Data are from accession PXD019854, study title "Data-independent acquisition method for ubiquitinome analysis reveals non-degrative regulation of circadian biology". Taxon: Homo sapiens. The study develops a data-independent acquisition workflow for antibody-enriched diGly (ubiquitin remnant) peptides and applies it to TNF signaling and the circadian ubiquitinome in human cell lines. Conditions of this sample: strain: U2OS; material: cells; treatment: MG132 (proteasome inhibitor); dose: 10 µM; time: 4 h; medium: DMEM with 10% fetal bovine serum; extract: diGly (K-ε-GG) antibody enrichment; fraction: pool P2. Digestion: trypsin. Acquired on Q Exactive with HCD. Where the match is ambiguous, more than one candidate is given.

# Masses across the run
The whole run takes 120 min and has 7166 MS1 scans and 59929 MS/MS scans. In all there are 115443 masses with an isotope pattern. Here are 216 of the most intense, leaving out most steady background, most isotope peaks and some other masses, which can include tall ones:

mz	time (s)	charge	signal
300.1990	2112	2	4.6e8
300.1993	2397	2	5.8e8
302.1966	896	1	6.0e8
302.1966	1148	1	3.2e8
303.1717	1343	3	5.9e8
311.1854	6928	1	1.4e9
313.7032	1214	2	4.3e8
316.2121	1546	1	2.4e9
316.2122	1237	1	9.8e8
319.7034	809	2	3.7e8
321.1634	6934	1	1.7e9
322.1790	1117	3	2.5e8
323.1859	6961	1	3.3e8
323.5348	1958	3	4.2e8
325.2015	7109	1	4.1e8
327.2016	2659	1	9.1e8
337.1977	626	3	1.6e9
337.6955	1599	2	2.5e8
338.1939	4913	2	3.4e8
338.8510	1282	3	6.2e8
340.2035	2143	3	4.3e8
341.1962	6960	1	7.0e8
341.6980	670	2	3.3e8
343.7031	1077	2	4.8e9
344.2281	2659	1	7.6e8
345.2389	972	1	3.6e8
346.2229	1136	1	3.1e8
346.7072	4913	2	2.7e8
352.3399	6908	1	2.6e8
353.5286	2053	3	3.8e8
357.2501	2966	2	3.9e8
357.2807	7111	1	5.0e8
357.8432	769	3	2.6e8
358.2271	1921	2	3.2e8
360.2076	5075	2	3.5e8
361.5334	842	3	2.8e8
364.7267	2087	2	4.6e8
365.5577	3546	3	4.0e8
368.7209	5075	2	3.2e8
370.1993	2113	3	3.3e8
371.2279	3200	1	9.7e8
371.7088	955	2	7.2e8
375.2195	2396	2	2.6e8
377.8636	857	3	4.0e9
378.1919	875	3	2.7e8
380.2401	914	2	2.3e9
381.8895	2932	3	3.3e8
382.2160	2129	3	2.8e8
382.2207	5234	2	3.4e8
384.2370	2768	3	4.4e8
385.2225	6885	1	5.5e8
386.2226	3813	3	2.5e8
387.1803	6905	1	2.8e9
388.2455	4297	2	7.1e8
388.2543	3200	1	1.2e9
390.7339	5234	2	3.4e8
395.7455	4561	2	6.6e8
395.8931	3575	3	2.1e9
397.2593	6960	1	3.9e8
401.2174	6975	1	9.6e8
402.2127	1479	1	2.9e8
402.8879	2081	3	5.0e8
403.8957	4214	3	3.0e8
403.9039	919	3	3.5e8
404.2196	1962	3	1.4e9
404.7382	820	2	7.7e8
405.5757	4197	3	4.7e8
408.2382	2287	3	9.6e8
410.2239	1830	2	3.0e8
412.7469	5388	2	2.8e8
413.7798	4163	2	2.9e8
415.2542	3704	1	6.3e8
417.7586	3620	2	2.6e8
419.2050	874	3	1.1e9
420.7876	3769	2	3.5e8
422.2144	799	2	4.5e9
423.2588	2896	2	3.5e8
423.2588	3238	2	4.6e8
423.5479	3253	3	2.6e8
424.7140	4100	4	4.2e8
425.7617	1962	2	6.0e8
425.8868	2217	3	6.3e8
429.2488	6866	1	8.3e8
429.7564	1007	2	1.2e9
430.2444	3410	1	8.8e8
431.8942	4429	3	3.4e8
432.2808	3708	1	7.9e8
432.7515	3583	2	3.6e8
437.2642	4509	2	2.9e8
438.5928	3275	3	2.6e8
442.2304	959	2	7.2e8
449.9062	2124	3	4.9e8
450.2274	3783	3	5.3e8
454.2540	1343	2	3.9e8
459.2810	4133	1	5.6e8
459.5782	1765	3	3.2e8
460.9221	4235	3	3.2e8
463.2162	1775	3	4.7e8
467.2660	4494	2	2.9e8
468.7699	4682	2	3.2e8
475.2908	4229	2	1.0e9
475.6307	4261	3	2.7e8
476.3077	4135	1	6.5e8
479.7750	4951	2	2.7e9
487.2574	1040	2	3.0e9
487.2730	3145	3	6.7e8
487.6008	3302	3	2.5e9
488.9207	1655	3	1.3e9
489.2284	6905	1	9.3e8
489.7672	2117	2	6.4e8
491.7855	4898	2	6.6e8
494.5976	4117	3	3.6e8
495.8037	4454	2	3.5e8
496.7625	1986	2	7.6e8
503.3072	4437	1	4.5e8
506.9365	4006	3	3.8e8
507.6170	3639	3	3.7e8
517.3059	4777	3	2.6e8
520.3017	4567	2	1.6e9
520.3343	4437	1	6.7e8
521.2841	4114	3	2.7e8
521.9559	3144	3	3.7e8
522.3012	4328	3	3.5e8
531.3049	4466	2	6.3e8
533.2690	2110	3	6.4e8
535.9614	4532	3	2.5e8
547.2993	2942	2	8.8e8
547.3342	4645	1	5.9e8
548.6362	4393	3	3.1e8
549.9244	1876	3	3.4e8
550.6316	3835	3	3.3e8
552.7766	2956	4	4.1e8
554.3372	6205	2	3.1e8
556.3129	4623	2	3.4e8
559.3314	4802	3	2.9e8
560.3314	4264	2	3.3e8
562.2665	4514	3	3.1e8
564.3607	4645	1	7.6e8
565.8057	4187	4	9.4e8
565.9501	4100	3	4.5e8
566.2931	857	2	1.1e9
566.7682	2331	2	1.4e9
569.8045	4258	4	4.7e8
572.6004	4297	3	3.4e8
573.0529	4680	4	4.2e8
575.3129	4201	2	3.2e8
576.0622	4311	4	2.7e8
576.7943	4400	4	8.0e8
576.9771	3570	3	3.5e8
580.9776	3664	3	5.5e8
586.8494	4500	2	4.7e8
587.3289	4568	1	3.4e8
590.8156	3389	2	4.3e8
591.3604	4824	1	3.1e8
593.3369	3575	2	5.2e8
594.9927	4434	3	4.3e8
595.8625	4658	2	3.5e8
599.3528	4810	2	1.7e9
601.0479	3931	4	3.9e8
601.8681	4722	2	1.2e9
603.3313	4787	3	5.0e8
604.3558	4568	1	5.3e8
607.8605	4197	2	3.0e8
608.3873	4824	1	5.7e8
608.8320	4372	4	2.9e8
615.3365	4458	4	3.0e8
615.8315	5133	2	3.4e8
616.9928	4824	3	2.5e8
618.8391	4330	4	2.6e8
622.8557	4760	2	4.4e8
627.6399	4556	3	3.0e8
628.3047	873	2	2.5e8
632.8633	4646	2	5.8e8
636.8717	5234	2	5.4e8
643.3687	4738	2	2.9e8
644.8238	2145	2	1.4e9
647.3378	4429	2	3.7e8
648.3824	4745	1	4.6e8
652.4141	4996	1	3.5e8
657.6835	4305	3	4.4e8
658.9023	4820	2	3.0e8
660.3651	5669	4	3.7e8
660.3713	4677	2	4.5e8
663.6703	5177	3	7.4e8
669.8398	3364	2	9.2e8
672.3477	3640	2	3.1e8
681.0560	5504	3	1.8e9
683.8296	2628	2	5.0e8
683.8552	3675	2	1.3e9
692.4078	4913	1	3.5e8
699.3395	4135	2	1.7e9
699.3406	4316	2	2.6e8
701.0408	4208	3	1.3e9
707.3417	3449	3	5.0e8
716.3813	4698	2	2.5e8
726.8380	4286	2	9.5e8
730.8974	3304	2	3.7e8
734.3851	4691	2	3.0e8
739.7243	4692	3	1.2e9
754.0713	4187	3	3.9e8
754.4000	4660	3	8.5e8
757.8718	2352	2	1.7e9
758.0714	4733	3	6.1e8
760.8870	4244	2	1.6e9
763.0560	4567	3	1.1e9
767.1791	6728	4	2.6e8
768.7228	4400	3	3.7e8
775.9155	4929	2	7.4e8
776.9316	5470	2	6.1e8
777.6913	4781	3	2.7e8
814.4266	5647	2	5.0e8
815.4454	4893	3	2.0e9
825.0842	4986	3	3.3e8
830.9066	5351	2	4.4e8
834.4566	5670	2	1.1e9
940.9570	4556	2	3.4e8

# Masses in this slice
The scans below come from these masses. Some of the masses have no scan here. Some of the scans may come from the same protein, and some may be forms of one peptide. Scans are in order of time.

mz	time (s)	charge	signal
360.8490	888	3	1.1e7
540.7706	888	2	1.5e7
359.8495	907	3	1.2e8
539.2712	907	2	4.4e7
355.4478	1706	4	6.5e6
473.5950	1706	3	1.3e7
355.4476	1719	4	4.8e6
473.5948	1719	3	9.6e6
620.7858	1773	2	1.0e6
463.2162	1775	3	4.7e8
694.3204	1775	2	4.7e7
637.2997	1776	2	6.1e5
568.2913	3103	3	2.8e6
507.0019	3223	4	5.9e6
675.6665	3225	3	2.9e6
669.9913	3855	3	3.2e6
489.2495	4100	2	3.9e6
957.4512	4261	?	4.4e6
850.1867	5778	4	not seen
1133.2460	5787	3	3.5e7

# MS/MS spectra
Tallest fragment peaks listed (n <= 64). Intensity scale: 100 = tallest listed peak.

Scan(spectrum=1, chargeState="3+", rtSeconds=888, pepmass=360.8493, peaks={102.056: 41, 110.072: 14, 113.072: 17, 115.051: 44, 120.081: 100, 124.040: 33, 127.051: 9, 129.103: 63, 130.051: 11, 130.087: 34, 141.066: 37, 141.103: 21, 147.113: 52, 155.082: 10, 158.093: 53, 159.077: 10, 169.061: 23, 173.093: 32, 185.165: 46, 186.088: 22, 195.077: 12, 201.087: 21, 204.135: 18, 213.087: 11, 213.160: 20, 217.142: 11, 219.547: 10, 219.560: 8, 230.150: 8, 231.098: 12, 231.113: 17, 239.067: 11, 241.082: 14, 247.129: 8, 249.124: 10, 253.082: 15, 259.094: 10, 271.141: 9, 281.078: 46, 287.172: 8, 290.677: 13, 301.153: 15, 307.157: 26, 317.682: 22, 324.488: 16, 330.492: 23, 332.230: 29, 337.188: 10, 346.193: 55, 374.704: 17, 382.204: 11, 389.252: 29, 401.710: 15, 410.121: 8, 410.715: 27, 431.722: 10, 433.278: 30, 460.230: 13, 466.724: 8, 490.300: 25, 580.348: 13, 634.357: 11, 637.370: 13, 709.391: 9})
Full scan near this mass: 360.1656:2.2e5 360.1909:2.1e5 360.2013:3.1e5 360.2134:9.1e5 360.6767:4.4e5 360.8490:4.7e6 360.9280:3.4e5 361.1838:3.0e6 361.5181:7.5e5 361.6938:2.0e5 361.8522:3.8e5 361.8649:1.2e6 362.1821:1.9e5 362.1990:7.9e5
Possible identities:
  NAEEFTK(gg)K [0.99]
From: Ubiquitin-conjugating enzyme E2 L3 (UBE2L3, P68036) (or a close relative)
Ions assigned: 102.06 E immonium, 120.08 F immonium, 129.10 y1-18, 130.09 y1-17, 147.11 y1, 158.09 a2, 169.06 b2-17, 186.09 b2, 374.70 y5-18(2+), 389.25 y2, 490.30 y3, 637.37 y4

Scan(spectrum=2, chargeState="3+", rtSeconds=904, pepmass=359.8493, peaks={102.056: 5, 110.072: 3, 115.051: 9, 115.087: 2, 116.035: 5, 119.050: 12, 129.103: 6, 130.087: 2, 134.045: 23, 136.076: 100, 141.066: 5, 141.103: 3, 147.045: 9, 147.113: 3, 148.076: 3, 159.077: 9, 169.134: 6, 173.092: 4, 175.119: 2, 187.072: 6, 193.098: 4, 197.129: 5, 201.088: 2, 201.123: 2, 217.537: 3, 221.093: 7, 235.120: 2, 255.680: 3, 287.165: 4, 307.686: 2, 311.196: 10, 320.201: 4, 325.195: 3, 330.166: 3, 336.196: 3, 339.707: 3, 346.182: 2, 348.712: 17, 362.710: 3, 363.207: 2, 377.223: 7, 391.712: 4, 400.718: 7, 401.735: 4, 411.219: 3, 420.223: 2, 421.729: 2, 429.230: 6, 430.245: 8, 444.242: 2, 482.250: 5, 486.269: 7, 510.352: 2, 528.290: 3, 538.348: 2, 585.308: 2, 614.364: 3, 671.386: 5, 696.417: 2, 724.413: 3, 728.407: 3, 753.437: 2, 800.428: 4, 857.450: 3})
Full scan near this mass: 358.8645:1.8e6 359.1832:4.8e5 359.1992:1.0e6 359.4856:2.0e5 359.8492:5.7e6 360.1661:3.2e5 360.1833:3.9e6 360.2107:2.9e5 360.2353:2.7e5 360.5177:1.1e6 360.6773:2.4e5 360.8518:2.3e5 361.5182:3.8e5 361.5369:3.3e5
Possible identities:
  YGEK(gg)RPVD [0.99]
From: Ubiquitin-conjugating enzyme E2 L3 (UBE2L3, P68036) (or a close relative)
Ions assigned: 102.06 E immonium, 116.04 y1-18, 134.05 y1, 136.08 Y immonium, 159.08 internal GE-28, 169.13 internal PV-28, 187.07 internal GE, 193.10 a2, 197.13 internal PV, 221.09 b2, 330.17 y3, 420.22 y6-18(2+), 429.23 y6(2+), 486.27 y4, 528.29 internal EK(gg)R, 585.31 internal GEK(gg)R, 728.41 y5, 857.45 y6

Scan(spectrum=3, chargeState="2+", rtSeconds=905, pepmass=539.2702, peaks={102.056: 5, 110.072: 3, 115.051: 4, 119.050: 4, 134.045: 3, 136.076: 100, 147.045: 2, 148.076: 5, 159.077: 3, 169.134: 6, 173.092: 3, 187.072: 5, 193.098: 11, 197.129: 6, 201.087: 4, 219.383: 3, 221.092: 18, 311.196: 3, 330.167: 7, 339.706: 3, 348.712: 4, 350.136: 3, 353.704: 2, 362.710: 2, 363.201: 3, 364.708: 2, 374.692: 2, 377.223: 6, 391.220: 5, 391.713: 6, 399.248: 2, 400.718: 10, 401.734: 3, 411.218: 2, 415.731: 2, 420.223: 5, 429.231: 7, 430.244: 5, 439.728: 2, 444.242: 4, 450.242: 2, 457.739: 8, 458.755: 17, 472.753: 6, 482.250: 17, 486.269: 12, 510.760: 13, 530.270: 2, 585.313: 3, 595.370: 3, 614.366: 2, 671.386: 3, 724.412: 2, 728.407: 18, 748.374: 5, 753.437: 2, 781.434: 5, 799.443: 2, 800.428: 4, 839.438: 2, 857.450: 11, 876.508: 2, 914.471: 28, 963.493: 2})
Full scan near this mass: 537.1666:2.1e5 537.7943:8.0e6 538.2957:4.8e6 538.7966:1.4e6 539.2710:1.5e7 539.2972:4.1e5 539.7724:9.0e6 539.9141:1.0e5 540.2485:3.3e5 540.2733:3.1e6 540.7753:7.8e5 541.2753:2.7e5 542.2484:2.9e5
Same neutral mass as scan 2, in a different charge state and at about the same time. Shared peaks include scan 2's b2, y1, y3, y4, y5, y6 and y6(2+).
Possible identities:
  YGEK(gg)RPVD [0.99]
From: Ubiquitin-conjugating enzyme E2 L3 (UBE2L3, P68036) (or a close relative)
Ions assigned: 102.06 E immonium, 134.05 y1, 136.08 Y immonium, 159.08 internal GE-28, 169.13 internal PV-28, 187.07 internal GE, 193.10 a2, 197.13 internal PV, 221.09 b2, 330.17 y3, 350.14 b3, 364.71 y5(2+), 374.69 b5(2+), 399.25 internal K(gg)R, 420.22 y6-18(2+), 429.23 y6(2+), 457.74 y7(2+), 472.75 b7(2+), 486.27 y4, 530.27 prec-18(2+), 585.31 internal GEK(gg)R, 595.37 internal K(gg)RPV, 728.41 y5, 748.37 b5, 839.44 y6-18, 857.45 y6, 914.47 y7

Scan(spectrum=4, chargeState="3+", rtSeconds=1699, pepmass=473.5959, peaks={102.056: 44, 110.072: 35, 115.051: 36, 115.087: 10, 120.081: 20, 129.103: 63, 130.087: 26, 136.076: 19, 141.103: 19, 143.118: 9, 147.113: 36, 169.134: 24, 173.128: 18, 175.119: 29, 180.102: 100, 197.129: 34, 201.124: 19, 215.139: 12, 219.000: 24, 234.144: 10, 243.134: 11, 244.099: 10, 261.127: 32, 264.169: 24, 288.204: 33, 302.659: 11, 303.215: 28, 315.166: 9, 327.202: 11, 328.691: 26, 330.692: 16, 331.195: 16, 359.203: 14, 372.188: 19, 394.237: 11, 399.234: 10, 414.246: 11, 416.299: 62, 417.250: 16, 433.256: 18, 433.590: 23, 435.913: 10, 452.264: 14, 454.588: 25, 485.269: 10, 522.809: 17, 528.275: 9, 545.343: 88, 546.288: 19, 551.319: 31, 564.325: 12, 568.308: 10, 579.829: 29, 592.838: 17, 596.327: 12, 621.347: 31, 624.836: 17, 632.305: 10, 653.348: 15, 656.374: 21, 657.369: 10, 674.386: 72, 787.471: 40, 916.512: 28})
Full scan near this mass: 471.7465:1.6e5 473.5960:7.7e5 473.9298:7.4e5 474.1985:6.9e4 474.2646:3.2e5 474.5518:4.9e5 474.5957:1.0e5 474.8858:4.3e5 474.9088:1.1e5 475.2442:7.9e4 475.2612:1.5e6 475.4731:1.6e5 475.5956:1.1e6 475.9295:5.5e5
Possible identities:
  LM(ox)K(gg)ELEEIRK [0.99]
From: Ubiquitin-conjugating enzyme E2 L3 (UBE2L3, P68036) (or a close relative)
Ions assigned: 102.06 E immonium, 129.10 y1-18, 130.09 y1-17, 147.11 y1, 197.13 b2-64, 243.13 b3-18(2+), 261.13 b2, 264.17 y4-18(2+), 303.22 y2, 328.69 y5-18(2+), 394.24 y6(2+), 399.23 internal EIR, 416.30 y3, 452.26 prec-64(3+), 485.27 internal K(gg)EL, 528.28 internal EEIR, 545.34 y4, 568.31 b4-64, 579.83 y8(2+), 621.35 y9-64(2+), 632.31 b4, 653.35 y9(2+), 656.37 y5-18, 674.39 y5, 787.47 y6, 916.51 y7

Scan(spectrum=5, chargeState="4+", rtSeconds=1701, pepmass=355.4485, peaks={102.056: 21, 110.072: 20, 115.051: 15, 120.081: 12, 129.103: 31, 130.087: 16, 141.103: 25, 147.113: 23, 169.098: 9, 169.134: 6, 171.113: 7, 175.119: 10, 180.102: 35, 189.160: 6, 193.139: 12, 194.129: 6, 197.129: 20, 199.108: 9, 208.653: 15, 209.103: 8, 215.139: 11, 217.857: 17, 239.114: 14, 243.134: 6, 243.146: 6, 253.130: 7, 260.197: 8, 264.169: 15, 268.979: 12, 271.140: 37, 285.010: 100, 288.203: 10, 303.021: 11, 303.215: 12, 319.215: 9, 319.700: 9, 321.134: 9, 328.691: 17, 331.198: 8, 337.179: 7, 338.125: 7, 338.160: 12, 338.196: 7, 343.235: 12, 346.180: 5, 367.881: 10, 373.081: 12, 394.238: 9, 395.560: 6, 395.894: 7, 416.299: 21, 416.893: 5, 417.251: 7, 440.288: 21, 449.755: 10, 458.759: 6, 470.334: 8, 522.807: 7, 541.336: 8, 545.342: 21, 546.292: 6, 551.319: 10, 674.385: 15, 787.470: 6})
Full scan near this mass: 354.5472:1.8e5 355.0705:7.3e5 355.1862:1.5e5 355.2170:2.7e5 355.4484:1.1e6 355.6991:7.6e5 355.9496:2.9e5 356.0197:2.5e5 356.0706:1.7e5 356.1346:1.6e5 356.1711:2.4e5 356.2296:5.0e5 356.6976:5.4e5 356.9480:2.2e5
The same neutral mass as scan 4, in a different charge state and at about the same time. The peaks in common include scan 4's y1, y2, y3, y4, y5, y6 and y6(2+).
Possible identities:
  LM(ox)K(gg)ELEEIRK [0.99]
From: Ubiquitin-conjugating enzyme E2 L3 (UBE2L3, P68036) (or a close relative)
Ions assigned: 102.06 E immonium, 129.10 y1-18, 130.09 y1-17, 147.11 y1, 197.13 b2-64, 208.65 y3(2+), 243.13 b3-18(2+), 264.17 y4-18(2+), 303.22 y2, 328.69 y5-18(2+), 394.24 y6(2+), 416.30 y3, 449.76 y7-18(2+), 458.76 y7(2+), 545.34 y4, 674.39 y5, 787.47 y6

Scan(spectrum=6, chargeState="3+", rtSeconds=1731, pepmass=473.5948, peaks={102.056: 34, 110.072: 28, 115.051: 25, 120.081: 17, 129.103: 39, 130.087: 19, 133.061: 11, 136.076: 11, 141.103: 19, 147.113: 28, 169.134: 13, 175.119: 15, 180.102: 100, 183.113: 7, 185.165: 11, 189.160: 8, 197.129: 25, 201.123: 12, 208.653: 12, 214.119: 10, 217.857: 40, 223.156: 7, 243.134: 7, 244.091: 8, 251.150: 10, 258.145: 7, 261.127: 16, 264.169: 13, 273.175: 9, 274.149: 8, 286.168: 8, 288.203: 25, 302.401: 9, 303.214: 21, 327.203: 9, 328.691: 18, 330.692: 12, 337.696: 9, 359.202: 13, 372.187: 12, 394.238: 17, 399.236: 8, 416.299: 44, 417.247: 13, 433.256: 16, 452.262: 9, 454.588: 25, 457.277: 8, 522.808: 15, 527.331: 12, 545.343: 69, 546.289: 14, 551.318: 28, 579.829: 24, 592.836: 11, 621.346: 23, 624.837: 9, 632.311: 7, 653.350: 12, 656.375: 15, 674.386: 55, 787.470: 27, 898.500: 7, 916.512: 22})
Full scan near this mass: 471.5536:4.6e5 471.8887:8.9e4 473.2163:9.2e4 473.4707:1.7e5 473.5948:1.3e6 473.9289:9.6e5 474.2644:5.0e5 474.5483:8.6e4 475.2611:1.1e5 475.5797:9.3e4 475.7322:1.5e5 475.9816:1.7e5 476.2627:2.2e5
Same neutral mass as scan 5, in a different charge state and at about the same time. Recurring here: scan 5's y1, y2, y3, y3(2+), y4, y5, y6 and y6(2+).
Possible identities:
  LM(ox)K(gg)ELEEIRK [0.99]
From: Ubiquitin-conjugating enzyme E2 L3 (UBE2L3, P68036) (or a close relative)
Ions assigned: 102.06 E immonium, 129.10 y1-18, 130.09 y1-17, 147.11 y1, 197.13 b2-64, 208.65 y3(2+), 243.13 b3-18(2+), 261.13 b2, 264.17 y4-18(2+), 273.18 y4(2+), 303.21 y2, 328.69 y5-18(2+), 337.70 y5(2+), 394.24 y6(2+), 399.24 internal EIR, 416.30 y3, 452.26 prec-64(3+), 527.33 y4-18, 545.34 y4, 579.83 y8(2+), 621.35 y9-64(2+), 632.31 b4, 653.35 y9(2+), 656.38 y5-18, 674.39 y5, 787.47 y6, 898.50 y7-18, 916.51 y7

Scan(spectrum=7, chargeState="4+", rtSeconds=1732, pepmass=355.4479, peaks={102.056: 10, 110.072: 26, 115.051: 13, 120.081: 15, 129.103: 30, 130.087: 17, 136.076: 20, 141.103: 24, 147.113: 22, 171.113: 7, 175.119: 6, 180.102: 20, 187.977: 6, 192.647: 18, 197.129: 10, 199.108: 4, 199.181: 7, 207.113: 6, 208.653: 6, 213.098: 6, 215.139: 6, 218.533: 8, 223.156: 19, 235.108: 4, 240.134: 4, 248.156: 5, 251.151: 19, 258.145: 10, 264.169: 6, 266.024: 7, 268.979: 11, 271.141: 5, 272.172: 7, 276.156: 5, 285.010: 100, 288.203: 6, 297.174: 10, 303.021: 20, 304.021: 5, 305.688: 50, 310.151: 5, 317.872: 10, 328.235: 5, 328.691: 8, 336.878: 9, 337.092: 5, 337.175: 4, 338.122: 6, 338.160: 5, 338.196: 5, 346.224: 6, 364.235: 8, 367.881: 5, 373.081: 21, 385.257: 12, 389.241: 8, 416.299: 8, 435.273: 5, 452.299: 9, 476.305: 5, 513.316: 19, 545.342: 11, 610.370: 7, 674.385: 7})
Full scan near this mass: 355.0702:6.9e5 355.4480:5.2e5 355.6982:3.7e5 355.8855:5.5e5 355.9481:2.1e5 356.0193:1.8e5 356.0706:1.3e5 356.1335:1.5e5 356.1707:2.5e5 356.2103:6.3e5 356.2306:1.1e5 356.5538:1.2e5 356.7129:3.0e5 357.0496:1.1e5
Same neutral mass as scan 6, in a different charge state and at about the same time. The peaks in common include that scan's y1, y3, y3(2+), y4 and y5.
Possible identities:
  LM(ox)K(gg)ELEEIRK [0.90]
From: Ubiquitin-conjugating enzyme E2 L3 (UBE2L3, P68036) (or a close relative)
Ions assigned: 102.06 E immonium, 129.10 y1-18, 130.09 y1-17, 147.11 y1, 197.13 b2-64, 208.65 y3(2+), 264.17 y4-18(2+), 328.69 y5-18(2+), 416.30 y3, 545.34 y4, 674.39 y5

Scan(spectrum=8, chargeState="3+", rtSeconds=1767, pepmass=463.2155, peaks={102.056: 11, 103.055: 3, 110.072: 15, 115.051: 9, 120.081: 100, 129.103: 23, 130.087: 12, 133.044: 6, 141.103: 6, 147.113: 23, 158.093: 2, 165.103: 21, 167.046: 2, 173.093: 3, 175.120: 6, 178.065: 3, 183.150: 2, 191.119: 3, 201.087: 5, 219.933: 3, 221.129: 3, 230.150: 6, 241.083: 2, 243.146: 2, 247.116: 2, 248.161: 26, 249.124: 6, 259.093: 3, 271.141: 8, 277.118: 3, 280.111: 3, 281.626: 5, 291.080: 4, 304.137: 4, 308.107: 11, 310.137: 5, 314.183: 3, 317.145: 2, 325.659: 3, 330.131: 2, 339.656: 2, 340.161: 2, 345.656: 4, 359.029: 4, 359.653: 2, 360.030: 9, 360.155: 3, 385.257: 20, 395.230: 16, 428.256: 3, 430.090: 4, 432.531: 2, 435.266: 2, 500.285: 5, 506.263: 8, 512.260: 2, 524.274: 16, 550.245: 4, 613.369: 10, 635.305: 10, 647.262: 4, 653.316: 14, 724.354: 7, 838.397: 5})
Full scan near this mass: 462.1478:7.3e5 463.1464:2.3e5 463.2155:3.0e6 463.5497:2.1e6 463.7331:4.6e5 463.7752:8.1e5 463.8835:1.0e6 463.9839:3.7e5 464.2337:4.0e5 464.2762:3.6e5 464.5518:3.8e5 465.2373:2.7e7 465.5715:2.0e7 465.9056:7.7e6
Possible identities:
  FC(cam)K(gg)NAEEFTK [0.99]
From: Ubiquitin-conjugating enzyme E2 L3 (UBE2L3, P68036) (or a close relative)
Ions assigned: 102.06 E immonium, 120.08 F immonium, 129.10 y1-18, 130.09 y1-17, 133.04 C(cam) immonium, 147.11 y1, 173.09 internal AE-28, 201.09 internal AE, 221.13 internal FT-28, 230.15 y2-18, 241.08 internal EE-18, 248.16 y2, 249.12 internal FT, 259.09 internal EE, 277.12 internal EF, 280.11 a2, 308.11 b2, 330.13 internal AEE, 359.65 b5-17(2+), 395.23 y3, 506.26 y4-18, 524.27 y4, 550.25 b3, 635.31 y5-18, 647.26 b4-17, 653.32 y5, 724.35 y6, 838.40 y7

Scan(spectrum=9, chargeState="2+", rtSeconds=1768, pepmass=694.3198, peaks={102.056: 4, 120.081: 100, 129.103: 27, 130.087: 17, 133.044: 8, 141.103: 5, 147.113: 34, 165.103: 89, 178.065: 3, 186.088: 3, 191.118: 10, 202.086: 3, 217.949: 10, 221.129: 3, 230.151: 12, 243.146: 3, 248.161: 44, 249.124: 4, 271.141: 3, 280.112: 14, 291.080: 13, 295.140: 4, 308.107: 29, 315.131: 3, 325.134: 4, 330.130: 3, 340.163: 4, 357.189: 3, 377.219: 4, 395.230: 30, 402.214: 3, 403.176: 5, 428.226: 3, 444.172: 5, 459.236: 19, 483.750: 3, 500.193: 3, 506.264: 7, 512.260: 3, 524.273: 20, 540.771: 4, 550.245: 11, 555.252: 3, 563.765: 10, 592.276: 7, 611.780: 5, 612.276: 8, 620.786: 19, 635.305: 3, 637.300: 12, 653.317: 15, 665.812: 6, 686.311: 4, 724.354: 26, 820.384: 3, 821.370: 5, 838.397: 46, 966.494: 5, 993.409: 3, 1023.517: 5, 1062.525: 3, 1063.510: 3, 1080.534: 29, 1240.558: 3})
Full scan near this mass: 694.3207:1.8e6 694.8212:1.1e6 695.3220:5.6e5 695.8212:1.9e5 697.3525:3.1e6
Same neutral mass as scan 8, in a different charge state and at about the same time. Recurring here: scan 8's b3, y1, y2, y3, y4, y5, y6 and y7.
Possible identities:
  FC(cam)K(gg)NAEEFTK [0.99]
From: Ubiquitin-conjugating enzyme E2 L3 (UBE2L3, P68036) (or a close relative)
Ions assigned: 102.06 E immonium, 120.08 F immonium, 129.10 y1-18, 130.09 y1-17, 133.04 C(cam) immonium, 147.11 y1, 186.09 internal NA, 221.13 internal FT-28, 230.15 y2-18, 248.16 y2, 249.12 internal FT, 280.11 a2, 308.11 b2, 315.13 internal NAE, 330.13 internal AEE, 357.19 internal K(gg)N, 377.22 y3-18, 395.23 y3, 403.18 internal C(cam)K(gg), 428.23 internal K(gg)NA, 444.17 internal NAEE, 506.26 y4-18, 524.27 y4, 540.77 y8(2+), 550.25 b3, 611.78 y9-18(2+), 612.28 y9-17(2+), 620.79 y9(2+), 635.31 y5-18, 653.32 y5, 724.35 y6, 820.38 y7-18, 821.37 y7-17, 838.40 y7, 993.41 b7, 1062.53 y8-18, 1063.51 y8-17, 1080.53 y8, 1240.56 y9

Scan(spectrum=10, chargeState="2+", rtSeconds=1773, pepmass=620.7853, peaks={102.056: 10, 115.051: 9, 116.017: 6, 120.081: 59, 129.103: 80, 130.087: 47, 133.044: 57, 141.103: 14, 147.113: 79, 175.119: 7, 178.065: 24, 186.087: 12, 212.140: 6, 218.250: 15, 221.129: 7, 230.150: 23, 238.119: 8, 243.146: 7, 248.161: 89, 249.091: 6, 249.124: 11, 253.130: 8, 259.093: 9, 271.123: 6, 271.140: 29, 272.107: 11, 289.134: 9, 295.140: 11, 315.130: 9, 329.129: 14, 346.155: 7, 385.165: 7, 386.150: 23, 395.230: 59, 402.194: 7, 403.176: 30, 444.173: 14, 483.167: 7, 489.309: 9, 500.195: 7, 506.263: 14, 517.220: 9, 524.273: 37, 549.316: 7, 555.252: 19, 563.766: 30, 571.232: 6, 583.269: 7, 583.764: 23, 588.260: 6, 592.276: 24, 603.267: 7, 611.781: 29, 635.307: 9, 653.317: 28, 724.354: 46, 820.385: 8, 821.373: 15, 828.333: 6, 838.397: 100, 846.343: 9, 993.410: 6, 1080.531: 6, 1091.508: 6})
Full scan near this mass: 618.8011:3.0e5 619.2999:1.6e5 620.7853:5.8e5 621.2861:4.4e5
Against scan 8, the neutral mass is about 147.07 Da lighter. The two peak together, so the shorter may have broken off the longer in the ion source. Recurring here: scan 8's y1, y2, y3, y4, y5, y6 and y7. Moved by the same mass: scan 8's b3 to 403.18 (b2 here).
Possible identities:
  C(cam)K(gg)NAEEFTK [0.99]
From: Ubiquitin-conjugating enzyme E2 L3 (UBE2L3, P68036) (or a close relative)
Ions assigned: 102.06 E immonium, 120.08 F immonium, 129.10 y1-18, 130.09 y1-17, 133.04 a1, 147.11 y1, 186.09 internal NA, 221.13 internal FT-28, 230.15 y2-18, 248.16 y2, 249.12 internal FT, 259.09 internal EE, 315.13 internal NAE, 385.17 b2-18, 386.15 b2-17, 395.23 y3, 403.18 b2, 444.17 internal NAEE, 500.20 b3-17, 506.26 y4-18, 517.22 b3, 524.27 y4, 571.23 b4-17, 588.26 b4, 611.78 prec-18(2+), 635.31 y5-18, 653.32 y5, 724.35 y6, 820.39 y7-18, 821.37 y7-17, 828.33 b6-18, 838.40 y7, 846.34 b6, 993.41 b7, 1080.53 y8

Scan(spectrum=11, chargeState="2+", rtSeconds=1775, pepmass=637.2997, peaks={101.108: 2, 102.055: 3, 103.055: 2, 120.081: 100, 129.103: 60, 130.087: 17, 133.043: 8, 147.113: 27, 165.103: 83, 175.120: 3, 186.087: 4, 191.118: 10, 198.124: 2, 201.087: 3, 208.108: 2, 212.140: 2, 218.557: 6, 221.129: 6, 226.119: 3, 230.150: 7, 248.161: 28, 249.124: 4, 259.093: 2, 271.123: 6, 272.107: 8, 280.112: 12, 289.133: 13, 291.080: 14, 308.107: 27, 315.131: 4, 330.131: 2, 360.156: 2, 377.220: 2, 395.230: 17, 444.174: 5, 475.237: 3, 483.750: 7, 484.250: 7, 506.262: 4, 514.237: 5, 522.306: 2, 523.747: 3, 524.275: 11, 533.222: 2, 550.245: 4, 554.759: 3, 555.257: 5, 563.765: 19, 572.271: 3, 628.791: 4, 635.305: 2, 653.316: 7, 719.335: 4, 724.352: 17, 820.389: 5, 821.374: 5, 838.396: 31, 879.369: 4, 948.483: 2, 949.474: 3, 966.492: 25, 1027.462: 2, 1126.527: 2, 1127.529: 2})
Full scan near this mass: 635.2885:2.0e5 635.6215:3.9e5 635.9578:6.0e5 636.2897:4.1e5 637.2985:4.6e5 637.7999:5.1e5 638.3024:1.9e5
Relative to scan 8, the neutral mass is about 114.04 Da lighter. Shared peaks include that scan's b2, y1, y2, y3, y4, y5, y6 and y7.
Possible identities:
  FC(cam)KNAEEFTK [0.99]
From: Ubiquitin-conjugating enzyme E2 L3 (UBE2L3, P68036) (or a close relative)
Ions assigned: 101.11 K immonium, 102.06 E immonium, 120.08 F immonium, 129.10 y1-18, 130.09 y1-17, 133.04 C(cam) immonium, 147.11 y1, 186.09 internal NA, 201.09 internal AE, 221.13 internal FT-28, 230.15 y2-18, 248.16 y2, 249.12 internal FT, 259.09 internal EE, 280.11 a2, 289.13 internal C(cam)K, 308.11 b2, 315.13 internal NAE, 330.13 internal AEE, 377.22 y3-18, 395.23 y3, 444.17 internal NAEE, 475.24 y8-17(2+), 483.75 y8(2+), 484.25 y8(2+)+i, 506.26 y4-18, 524.28 y4, 533.22 b4-17, 550.25 b4, 554.76 y9-18(2+), 555.26 y9-17(2+), 563.77 y9(2+), 628.79 prec-17(2+), 635.31 y5-18, 653.32 y5, 724.35 y6, 820.39 y7-18, 821.37 y7-17, 838.40 y7, 879.37 b7, 948.48 y8-18, 966.49 y8, 1126.53 y9, 1127.53 y9+i

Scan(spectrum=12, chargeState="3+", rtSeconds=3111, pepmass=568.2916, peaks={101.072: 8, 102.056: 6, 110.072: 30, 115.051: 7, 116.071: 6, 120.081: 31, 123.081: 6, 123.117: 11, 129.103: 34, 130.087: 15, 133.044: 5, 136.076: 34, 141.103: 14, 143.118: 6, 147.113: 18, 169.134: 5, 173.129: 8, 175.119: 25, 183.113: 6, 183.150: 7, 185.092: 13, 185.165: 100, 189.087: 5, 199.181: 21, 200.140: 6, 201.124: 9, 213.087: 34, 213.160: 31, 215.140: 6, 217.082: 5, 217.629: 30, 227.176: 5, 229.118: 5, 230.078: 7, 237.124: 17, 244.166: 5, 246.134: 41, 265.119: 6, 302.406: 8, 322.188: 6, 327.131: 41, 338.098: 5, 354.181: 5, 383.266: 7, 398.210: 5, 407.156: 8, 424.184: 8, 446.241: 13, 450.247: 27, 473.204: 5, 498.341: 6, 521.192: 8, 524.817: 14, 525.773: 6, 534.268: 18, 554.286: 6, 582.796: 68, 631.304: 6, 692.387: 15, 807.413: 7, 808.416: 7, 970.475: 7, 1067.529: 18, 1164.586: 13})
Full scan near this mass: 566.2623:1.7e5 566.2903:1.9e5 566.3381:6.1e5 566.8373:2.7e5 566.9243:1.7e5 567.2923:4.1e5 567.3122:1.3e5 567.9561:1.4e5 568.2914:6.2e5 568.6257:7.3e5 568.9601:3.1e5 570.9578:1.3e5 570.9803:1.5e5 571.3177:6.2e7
Possible identities:
  IVPDNPPYDK(gg)GAFR [0.99]
From: Ubiquitin-conjugating enzyme E2 L3 (UBE2L3, P68036)
Ions assigned: 120.08 F immonium, 136.08 Y immonium, 175.12 y1, 185.09 internal PD-28, 185.17 a2, 213.09 internal PD, 213.16 b2, 230.08 internal DN, 322.19 y2, 327.13 internal PDN, 424.18 internal PDNP, 450.25 y4, 473.20 internal PPYD, 534.27 y8(2+), 582.80 y9(2+), 631.30 y10-17(2+), 692.39 y5, 807.41 y6, 808.42 y6+i, 970.48 y7, 1067.53 y8, 1164.59 y9

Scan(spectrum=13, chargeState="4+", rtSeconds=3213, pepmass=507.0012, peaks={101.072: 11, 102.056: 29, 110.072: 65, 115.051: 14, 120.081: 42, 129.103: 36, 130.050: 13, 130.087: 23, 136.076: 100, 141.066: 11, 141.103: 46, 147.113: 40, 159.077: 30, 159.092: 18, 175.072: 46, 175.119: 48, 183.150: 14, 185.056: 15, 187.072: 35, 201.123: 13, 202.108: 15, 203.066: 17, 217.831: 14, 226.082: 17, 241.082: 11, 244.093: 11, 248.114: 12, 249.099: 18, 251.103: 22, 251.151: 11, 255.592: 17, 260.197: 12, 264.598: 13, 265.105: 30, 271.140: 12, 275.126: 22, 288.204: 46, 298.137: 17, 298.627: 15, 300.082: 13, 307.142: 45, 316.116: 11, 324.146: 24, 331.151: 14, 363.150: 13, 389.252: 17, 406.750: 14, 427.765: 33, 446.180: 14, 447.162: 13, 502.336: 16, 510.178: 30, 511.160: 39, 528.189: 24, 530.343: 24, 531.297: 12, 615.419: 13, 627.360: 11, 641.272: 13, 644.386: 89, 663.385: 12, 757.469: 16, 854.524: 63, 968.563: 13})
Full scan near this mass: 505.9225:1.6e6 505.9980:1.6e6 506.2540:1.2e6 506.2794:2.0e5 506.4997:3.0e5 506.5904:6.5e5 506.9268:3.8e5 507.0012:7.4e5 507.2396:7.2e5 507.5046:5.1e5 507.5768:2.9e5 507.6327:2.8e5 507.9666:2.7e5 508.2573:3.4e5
Possible identities:
  QHM(ox)DITGEENPLNK(gg)LR [0.99]
From: Aminopeptidase B (RNPEP, Q9H4A4)
Ions assigned: 101.07 a1, 102.06 E immonium, 110.07 H immonium, 175.12 y1, 248.11 b2-18, 249.10 b2-17, 255.59 b4-18(2+), 264.60 b4(2+), 288.20 y2, 316.12 internal GEE, 363.15 b6-17(2+), 427.77 y6(2+), 510.18 b4-18, 511.16 b4-17, 528.19 b4, 530.34 y3, 627.36 y4-17, 641.27 b5, 644.39 y4, 757.47 y5, 854.52 y6, 968.56 y7

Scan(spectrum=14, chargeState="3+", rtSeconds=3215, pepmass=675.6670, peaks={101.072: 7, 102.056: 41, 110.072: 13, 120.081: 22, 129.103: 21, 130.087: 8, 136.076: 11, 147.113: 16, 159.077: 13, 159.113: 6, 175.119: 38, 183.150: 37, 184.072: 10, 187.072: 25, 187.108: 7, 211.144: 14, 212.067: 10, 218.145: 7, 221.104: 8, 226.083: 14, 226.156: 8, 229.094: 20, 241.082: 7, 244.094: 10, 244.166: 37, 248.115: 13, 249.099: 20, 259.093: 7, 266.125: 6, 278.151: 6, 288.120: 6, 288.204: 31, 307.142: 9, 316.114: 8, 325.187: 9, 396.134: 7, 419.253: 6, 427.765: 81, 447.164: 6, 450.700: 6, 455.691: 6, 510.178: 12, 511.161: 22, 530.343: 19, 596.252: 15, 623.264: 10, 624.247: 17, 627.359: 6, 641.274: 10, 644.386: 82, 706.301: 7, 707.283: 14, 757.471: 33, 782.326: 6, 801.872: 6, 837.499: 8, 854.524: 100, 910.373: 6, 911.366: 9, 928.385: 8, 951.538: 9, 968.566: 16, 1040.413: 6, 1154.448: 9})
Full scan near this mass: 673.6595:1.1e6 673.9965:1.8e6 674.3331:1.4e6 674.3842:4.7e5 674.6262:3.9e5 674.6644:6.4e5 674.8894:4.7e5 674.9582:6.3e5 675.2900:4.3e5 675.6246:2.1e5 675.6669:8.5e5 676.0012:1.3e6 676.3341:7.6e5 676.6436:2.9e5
Same neutral mass as scan 13, in a different charge state and at about the same time. Shared peaks include that scan's y1, y2, y3, y4, y5, y6, y6(2+) and y7.
Possible identities:
  QHM(ox)DITGEENPLNK(gg)LR [0.99]
From: Aminopeptidase B (RNPEP, Q9H4A4)
Ions assigned: 101.07 a1, 102.06 E immonium, 110.07 H immonium, 159.08 internal TG, 175.12 y1, 183.15 internal PL-28, 187.07 internal GE, 211.14 internal PL, 226.08 internal EN-18, 241.08 internal EE-18, 244.09 internal EN, 248.12 b2-18, 249.10 b2-17, 259.09 internal EE, 266.13 b2, 288.12 internal TGE, 288.20 y2, 316.11 internal GEE, 325.19 internal NPL, 396.13 b3-17, 419.25 y6-17(2+), 427.77 y6(2+), 455.69 b8-18(2+), 510.18 b4-18, 511.16 b4-17, 530.34 y3, 623.26 b5-18, 624.25 b5-17, 627.36 y4-17, 641.27 b5, 644.39 y4, 757.47 y5, 837.50 y6-17, 854.52 y6, 910.37 b8-18, 911.37 b8-17, 928.39 b8, 951.54 y7-17, 968.57 y7, 1154.45 b10-17

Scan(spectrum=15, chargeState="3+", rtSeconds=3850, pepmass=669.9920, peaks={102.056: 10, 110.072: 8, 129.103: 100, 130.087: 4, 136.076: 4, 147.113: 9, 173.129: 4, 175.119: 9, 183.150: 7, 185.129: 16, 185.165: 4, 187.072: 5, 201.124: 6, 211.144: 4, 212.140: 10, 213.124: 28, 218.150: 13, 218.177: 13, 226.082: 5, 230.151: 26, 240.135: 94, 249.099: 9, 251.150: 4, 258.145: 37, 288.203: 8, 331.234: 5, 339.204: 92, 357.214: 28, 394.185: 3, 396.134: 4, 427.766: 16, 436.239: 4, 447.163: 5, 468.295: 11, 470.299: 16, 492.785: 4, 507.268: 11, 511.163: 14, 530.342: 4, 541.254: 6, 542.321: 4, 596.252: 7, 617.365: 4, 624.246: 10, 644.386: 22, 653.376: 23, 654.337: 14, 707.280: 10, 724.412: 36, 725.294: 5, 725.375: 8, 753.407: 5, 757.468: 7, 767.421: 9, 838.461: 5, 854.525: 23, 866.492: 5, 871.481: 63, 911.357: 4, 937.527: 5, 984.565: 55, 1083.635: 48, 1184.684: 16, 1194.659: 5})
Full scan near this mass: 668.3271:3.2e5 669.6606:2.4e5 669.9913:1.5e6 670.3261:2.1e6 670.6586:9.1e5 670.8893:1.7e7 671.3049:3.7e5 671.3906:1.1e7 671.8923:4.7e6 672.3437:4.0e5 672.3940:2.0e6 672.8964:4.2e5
Relative to scan 13, this peptide measures about 17.02 Da lighter. Shared peaks include scan 13's y1, y2, y3, y4, y5, y6 and y6(2+). Shifted by that mass: scan 13's b4 to 511.16, b5 to 624.25.
Possible identities:
  (pyro)-QHM(ox)DITGEENPLNK(gg)LR [0.90]
From: Aminopeptidase B (RNPEP, Q9H4A4)
Ions assigned: 102.06 E immonium, 110.07 H immonium, 175.12 y1, 249.10 b2, 288.20 y2, 396.13 b3, 427.77 y6(2+), 447.16 b4-64, 511.16 b4, 530.34 y3, 596.25 a5, 624.25 b5, 644.39 y4, 707.28 b6-18, 725.29 b6, 757.47 y5, 854.53 y6, 911.36 b8

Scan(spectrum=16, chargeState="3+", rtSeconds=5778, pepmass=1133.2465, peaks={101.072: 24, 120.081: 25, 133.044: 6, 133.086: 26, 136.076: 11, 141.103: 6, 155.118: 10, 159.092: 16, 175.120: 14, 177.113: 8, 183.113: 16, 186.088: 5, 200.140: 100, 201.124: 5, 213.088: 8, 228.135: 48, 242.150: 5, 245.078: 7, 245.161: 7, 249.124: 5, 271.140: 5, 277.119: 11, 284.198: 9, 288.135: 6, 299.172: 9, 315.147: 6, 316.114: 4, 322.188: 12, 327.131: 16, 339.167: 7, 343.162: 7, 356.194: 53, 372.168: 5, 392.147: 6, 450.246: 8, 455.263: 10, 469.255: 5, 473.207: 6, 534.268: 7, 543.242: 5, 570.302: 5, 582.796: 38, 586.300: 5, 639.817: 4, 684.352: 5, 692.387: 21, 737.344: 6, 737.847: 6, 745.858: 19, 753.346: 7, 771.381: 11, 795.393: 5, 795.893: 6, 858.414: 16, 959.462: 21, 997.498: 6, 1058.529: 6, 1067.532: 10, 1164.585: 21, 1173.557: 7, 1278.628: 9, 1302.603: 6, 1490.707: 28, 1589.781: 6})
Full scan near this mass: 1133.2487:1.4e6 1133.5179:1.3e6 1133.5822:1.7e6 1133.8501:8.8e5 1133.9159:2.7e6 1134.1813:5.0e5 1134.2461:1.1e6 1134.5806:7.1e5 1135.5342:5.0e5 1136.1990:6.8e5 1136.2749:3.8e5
Relative to scan 12, this peptide measures about 1694.86 Da heavier. The peaks in common include scan 12's y1, y2, y4, y5, y8, y8(2+), y9 and y9(2+).
Possible identities:
  NIQVDEANLLTWQGLIVPDNPPYDK(gg)GAFR [0.90]
From: Ubiquitin-conjugating enzyme E2 L3 (UBE2L3, P68036)
Ions assigned: 101.07 Q immonium, 120.08 F immonium, 136.08 Y immonium, 159.09 W immonium, 175.12 y1, 186.09 internal AN, 200.14 a2, 213.09 internal PD, 228.14 b2, 242.15 internal IQ, 245.08 internal DE, 284.20 internal GLI, 288.14 internal TW, 299.17 internal ANL, 315.15 internal WQ, 316.11 internal DEA, 322.19 y2, 327.13 internal PDN, 339.17 b3-17, 343.16 internal QVD, 356.19 b3, 372.17 internal WQG, 450.25 y4, 455.26 b4, 473.21 internal PPYD, 534.27 y8(2+), 582.80 y9(2+), 639.82 y10(2+), 692.39 y5, 737.34 y12-17(2+), 737.85 y12-17(2+)+i, 745.86 y12(2+), 753.35 b7-17, 795.39 y13(2+), 795.89 y13(2+)+i, 997.50 b9, 1067.53 y8, 1164.59 y9, 1278.63 y10, 1490.71 y12, 1589.78 y13

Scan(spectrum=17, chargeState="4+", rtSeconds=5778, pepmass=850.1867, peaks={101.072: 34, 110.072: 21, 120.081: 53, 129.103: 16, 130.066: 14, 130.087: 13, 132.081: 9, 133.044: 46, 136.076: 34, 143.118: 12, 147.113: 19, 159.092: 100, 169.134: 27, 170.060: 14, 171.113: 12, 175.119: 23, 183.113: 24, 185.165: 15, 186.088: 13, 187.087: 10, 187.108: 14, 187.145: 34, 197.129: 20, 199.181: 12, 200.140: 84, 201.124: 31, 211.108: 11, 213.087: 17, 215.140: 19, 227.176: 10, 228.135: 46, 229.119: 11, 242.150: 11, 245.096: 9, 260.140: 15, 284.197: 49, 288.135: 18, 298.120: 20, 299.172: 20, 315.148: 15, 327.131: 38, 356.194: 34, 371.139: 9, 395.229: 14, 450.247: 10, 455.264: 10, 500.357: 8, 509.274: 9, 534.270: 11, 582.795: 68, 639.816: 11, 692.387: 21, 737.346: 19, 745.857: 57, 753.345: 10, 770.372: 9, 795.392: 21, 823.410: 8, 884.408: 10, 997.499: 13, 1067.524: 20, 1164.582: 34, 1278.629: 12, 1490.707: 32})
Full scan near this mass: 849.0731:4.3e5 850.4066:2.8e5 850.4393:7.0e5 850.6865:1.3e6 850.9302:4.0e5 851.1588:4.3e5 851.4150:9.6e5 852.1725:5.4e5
Same neutral mass as scan 16, in a different charge state and at about the same time. Recurring here: that scan's y8(2+), y9, y9(2+), y10, y10(2+), y12, y12(2+) and y13(2+).
Possible identities:
  NIQVDEANLLTWQGLIVPDNPPYDK(gg)GAFR [0.99]
From: Ubiquitin-conjugating enzyme E2 L3 (UBE2L3, P68036)
Ions assigned: 101.07 Q immonium, 120.08 F immonium, 136.08 Y immonium, 143.12 internal GL-28, 159.09 W immonium, 169.13 internal VP-28, 171.11 internal GL, 175.12 y1, 186.09 internal AN, 187.15 internal LT-28, 197.13 internal VP, 199.18 internal LL-28, 200.14 a2, 211.11 b2-17, 213.09 internal PD, 215.14 internal LT, 227.18 internal LL, 228.14 b2, 242.15 internal IQ, 260.14 internal TW-28, 284.20 internal GLI, 288.14 internal TW, 299.17 internal ANL, 315.15 internal WQ, 327.13 internal PDN, 356.19 b3, 450.25 y4, 455.26 b4, 534.27 y8(2+), 582.80 y9(2+), 639.82 y10(2+), 692.39 y5, 737.35 y12-17(2+), 745.86 y12(2+), 753.35 b7-17, 770.37 b7, 795.39 y13(2+), 884.41 b8, 997.50 b9, 1067.52 y8, 1164.58 y9, 1278.63 y10, 1490.71 y12

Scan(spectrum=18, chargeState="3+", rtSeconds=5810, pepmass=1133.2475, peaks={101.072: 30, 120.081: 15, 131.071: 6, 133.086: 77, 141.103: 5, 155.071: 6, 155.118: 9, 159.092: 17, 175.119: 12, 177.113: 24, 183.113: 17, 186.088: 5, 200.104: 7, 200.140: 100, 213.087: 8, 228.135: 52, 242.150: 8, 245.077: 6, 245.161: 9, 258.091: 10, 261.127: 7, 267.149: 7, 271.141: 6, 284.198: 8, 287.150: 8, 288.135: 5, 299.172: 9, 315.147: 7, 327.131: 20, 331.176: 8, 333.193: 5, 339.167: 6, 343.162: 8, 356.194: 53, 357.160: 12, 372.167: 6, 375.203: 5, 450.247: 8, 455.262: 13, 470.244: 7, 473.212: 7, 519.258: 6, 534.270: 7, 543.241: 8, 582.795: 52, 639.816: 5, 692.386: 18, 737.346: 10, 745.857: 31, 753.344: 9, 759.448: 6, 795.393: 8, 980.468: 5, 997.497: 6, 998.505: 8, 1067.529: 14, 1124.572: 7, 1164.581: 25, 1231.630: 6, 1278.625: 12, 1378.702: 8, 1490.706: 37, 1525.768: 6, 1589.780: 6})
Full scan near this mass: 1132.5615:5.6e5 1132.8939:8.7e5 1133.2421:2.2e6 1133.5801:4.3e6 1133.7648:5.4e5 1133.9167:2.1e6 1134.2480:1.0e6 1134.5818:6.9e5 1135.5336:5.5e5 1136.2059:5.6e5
The same neutral mass as scan 17, at another charge. The peaks in common include scan 17's y8(2+), y9, y9(2+), y10, y10(2+), y12, y12(2+) and y13(2+).
Possible identities:
  NIQVDEANLLTWQGLIVPDNPPYDK(gg)GAFR [0.90]
From: Ubiquitin-conjugating enzyme E2 L3 (UBE2L3, P68036)
Ions assigned: 101.07 Q immonium, 120.08 F immonium, 159.09 W immonium, 175.12 y1, 186.09 internal AN, 200.14 a2, 213.09 internal PD, 228.14 b2, 242.15 internal IQ, 245.08 internal DE, 284.20 internal GLI, 287.15 internal WQ-28, 288.14 internal TW, 299.17 internal ANL, 315.15 internal WQ, 327.13 internal PDN, 339.17 b3-17, 343.16 internal QVD, 356.19 b3, 372.17 internal WQG, 450.25 y4, 455.26 b4, 473.21 internal TWQG, 534.27 y8(2+), 582.80 y9(2+), 639.82 y10(2+), 692.39 y5, 737.35 y12-17(2+), 745.86 y12(2+), 753.34 b7-17, 795.39 y13(2+), 980.47 b9-17, 997.50 b9, 1067.53 y8, 1164.58 y9, 1278.63 y10, 1490.71 y12, 1525.77 b13, 1589.78 y13

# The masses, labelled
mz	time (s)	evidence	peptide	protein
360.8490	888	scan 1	NAEEFTK(gg)K	UBE2L3 (or a close relative)
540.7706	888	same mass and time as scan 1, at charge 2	NAEEFTK(gg)K	UBE2L3 (or a close relative)
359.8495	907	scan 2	YGEK(gg)RPVD	UBE2L3 (or a close relative)
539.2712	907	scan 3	YGEK(gg)RPVD	UBE2L3 (or a close relative)
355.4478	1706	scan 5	LM(ox)K(gg)ELEEIRK	UBE2L3 (or a close relative)
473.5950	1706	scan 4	LM(ox)K(gg)ELEEIRK	UBE2L3 (or a close relative)
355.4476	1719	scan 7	LM(ox)K(gg)ELEEIRK	UBE2L3 (or a close relative)
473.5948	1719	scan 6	LM(ox)K(gg)ELEEIRK	UBE2L3 (or a close relative)
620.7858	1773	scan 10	C(cam)K(gg)NAEEFTK	UBE2L3 (or a close relative)
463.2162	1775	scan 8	FC(cam)K(gg)NAEEFTK	UBE2L3 (or a close relative)
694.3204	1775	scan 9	FC(cam)K(gg)NAEEFTK	UBE2L3 (or a close relative)
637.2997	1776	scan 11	FC(cam)KNAEEFTK	UBE2L3 (or a close relative)
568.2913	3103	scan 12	IVPDNPPYDK(gg)GAFR	UBE2L3
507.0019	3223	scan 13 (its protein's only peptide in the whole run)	QHM(ox)DITGEENPLNK(gg)LR	RNPEP (rests on one peptide)
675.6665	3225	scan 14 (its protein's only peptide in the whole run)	QHM(ox)DITGEENPLNK(gg)LR	RNPEP (rests on one peptide)
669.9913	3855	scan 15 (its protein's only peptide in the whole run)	(pyro)-QHM(ox)DITGEENPLNK(gg)LR	RNPEP (rests on one peptide)
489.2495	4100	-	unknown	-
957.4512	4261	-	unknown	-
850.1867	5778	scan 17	NIQVDEANLLTWQGLIVPDNPPYDK(gg)GAFR	UBE2L3
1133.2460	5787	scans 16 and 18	NIQVDEANLLTWQGLIVPDNPPYDK(gg)GAFR	UBE2L3

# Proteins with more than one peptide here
- Scans 1, 2, 3, 4, 5, 6, 7, 8, 9, 10, 11, 12, 16, 17 and 18: 7 peptides of Ubiquitin-conjugating enzyme E2 L3 (UBE2L3, P68036). These scans cover residues 7-16, 24-52 and 136-154 of its 154 residues. 5 of the peptides could also come from a close relative.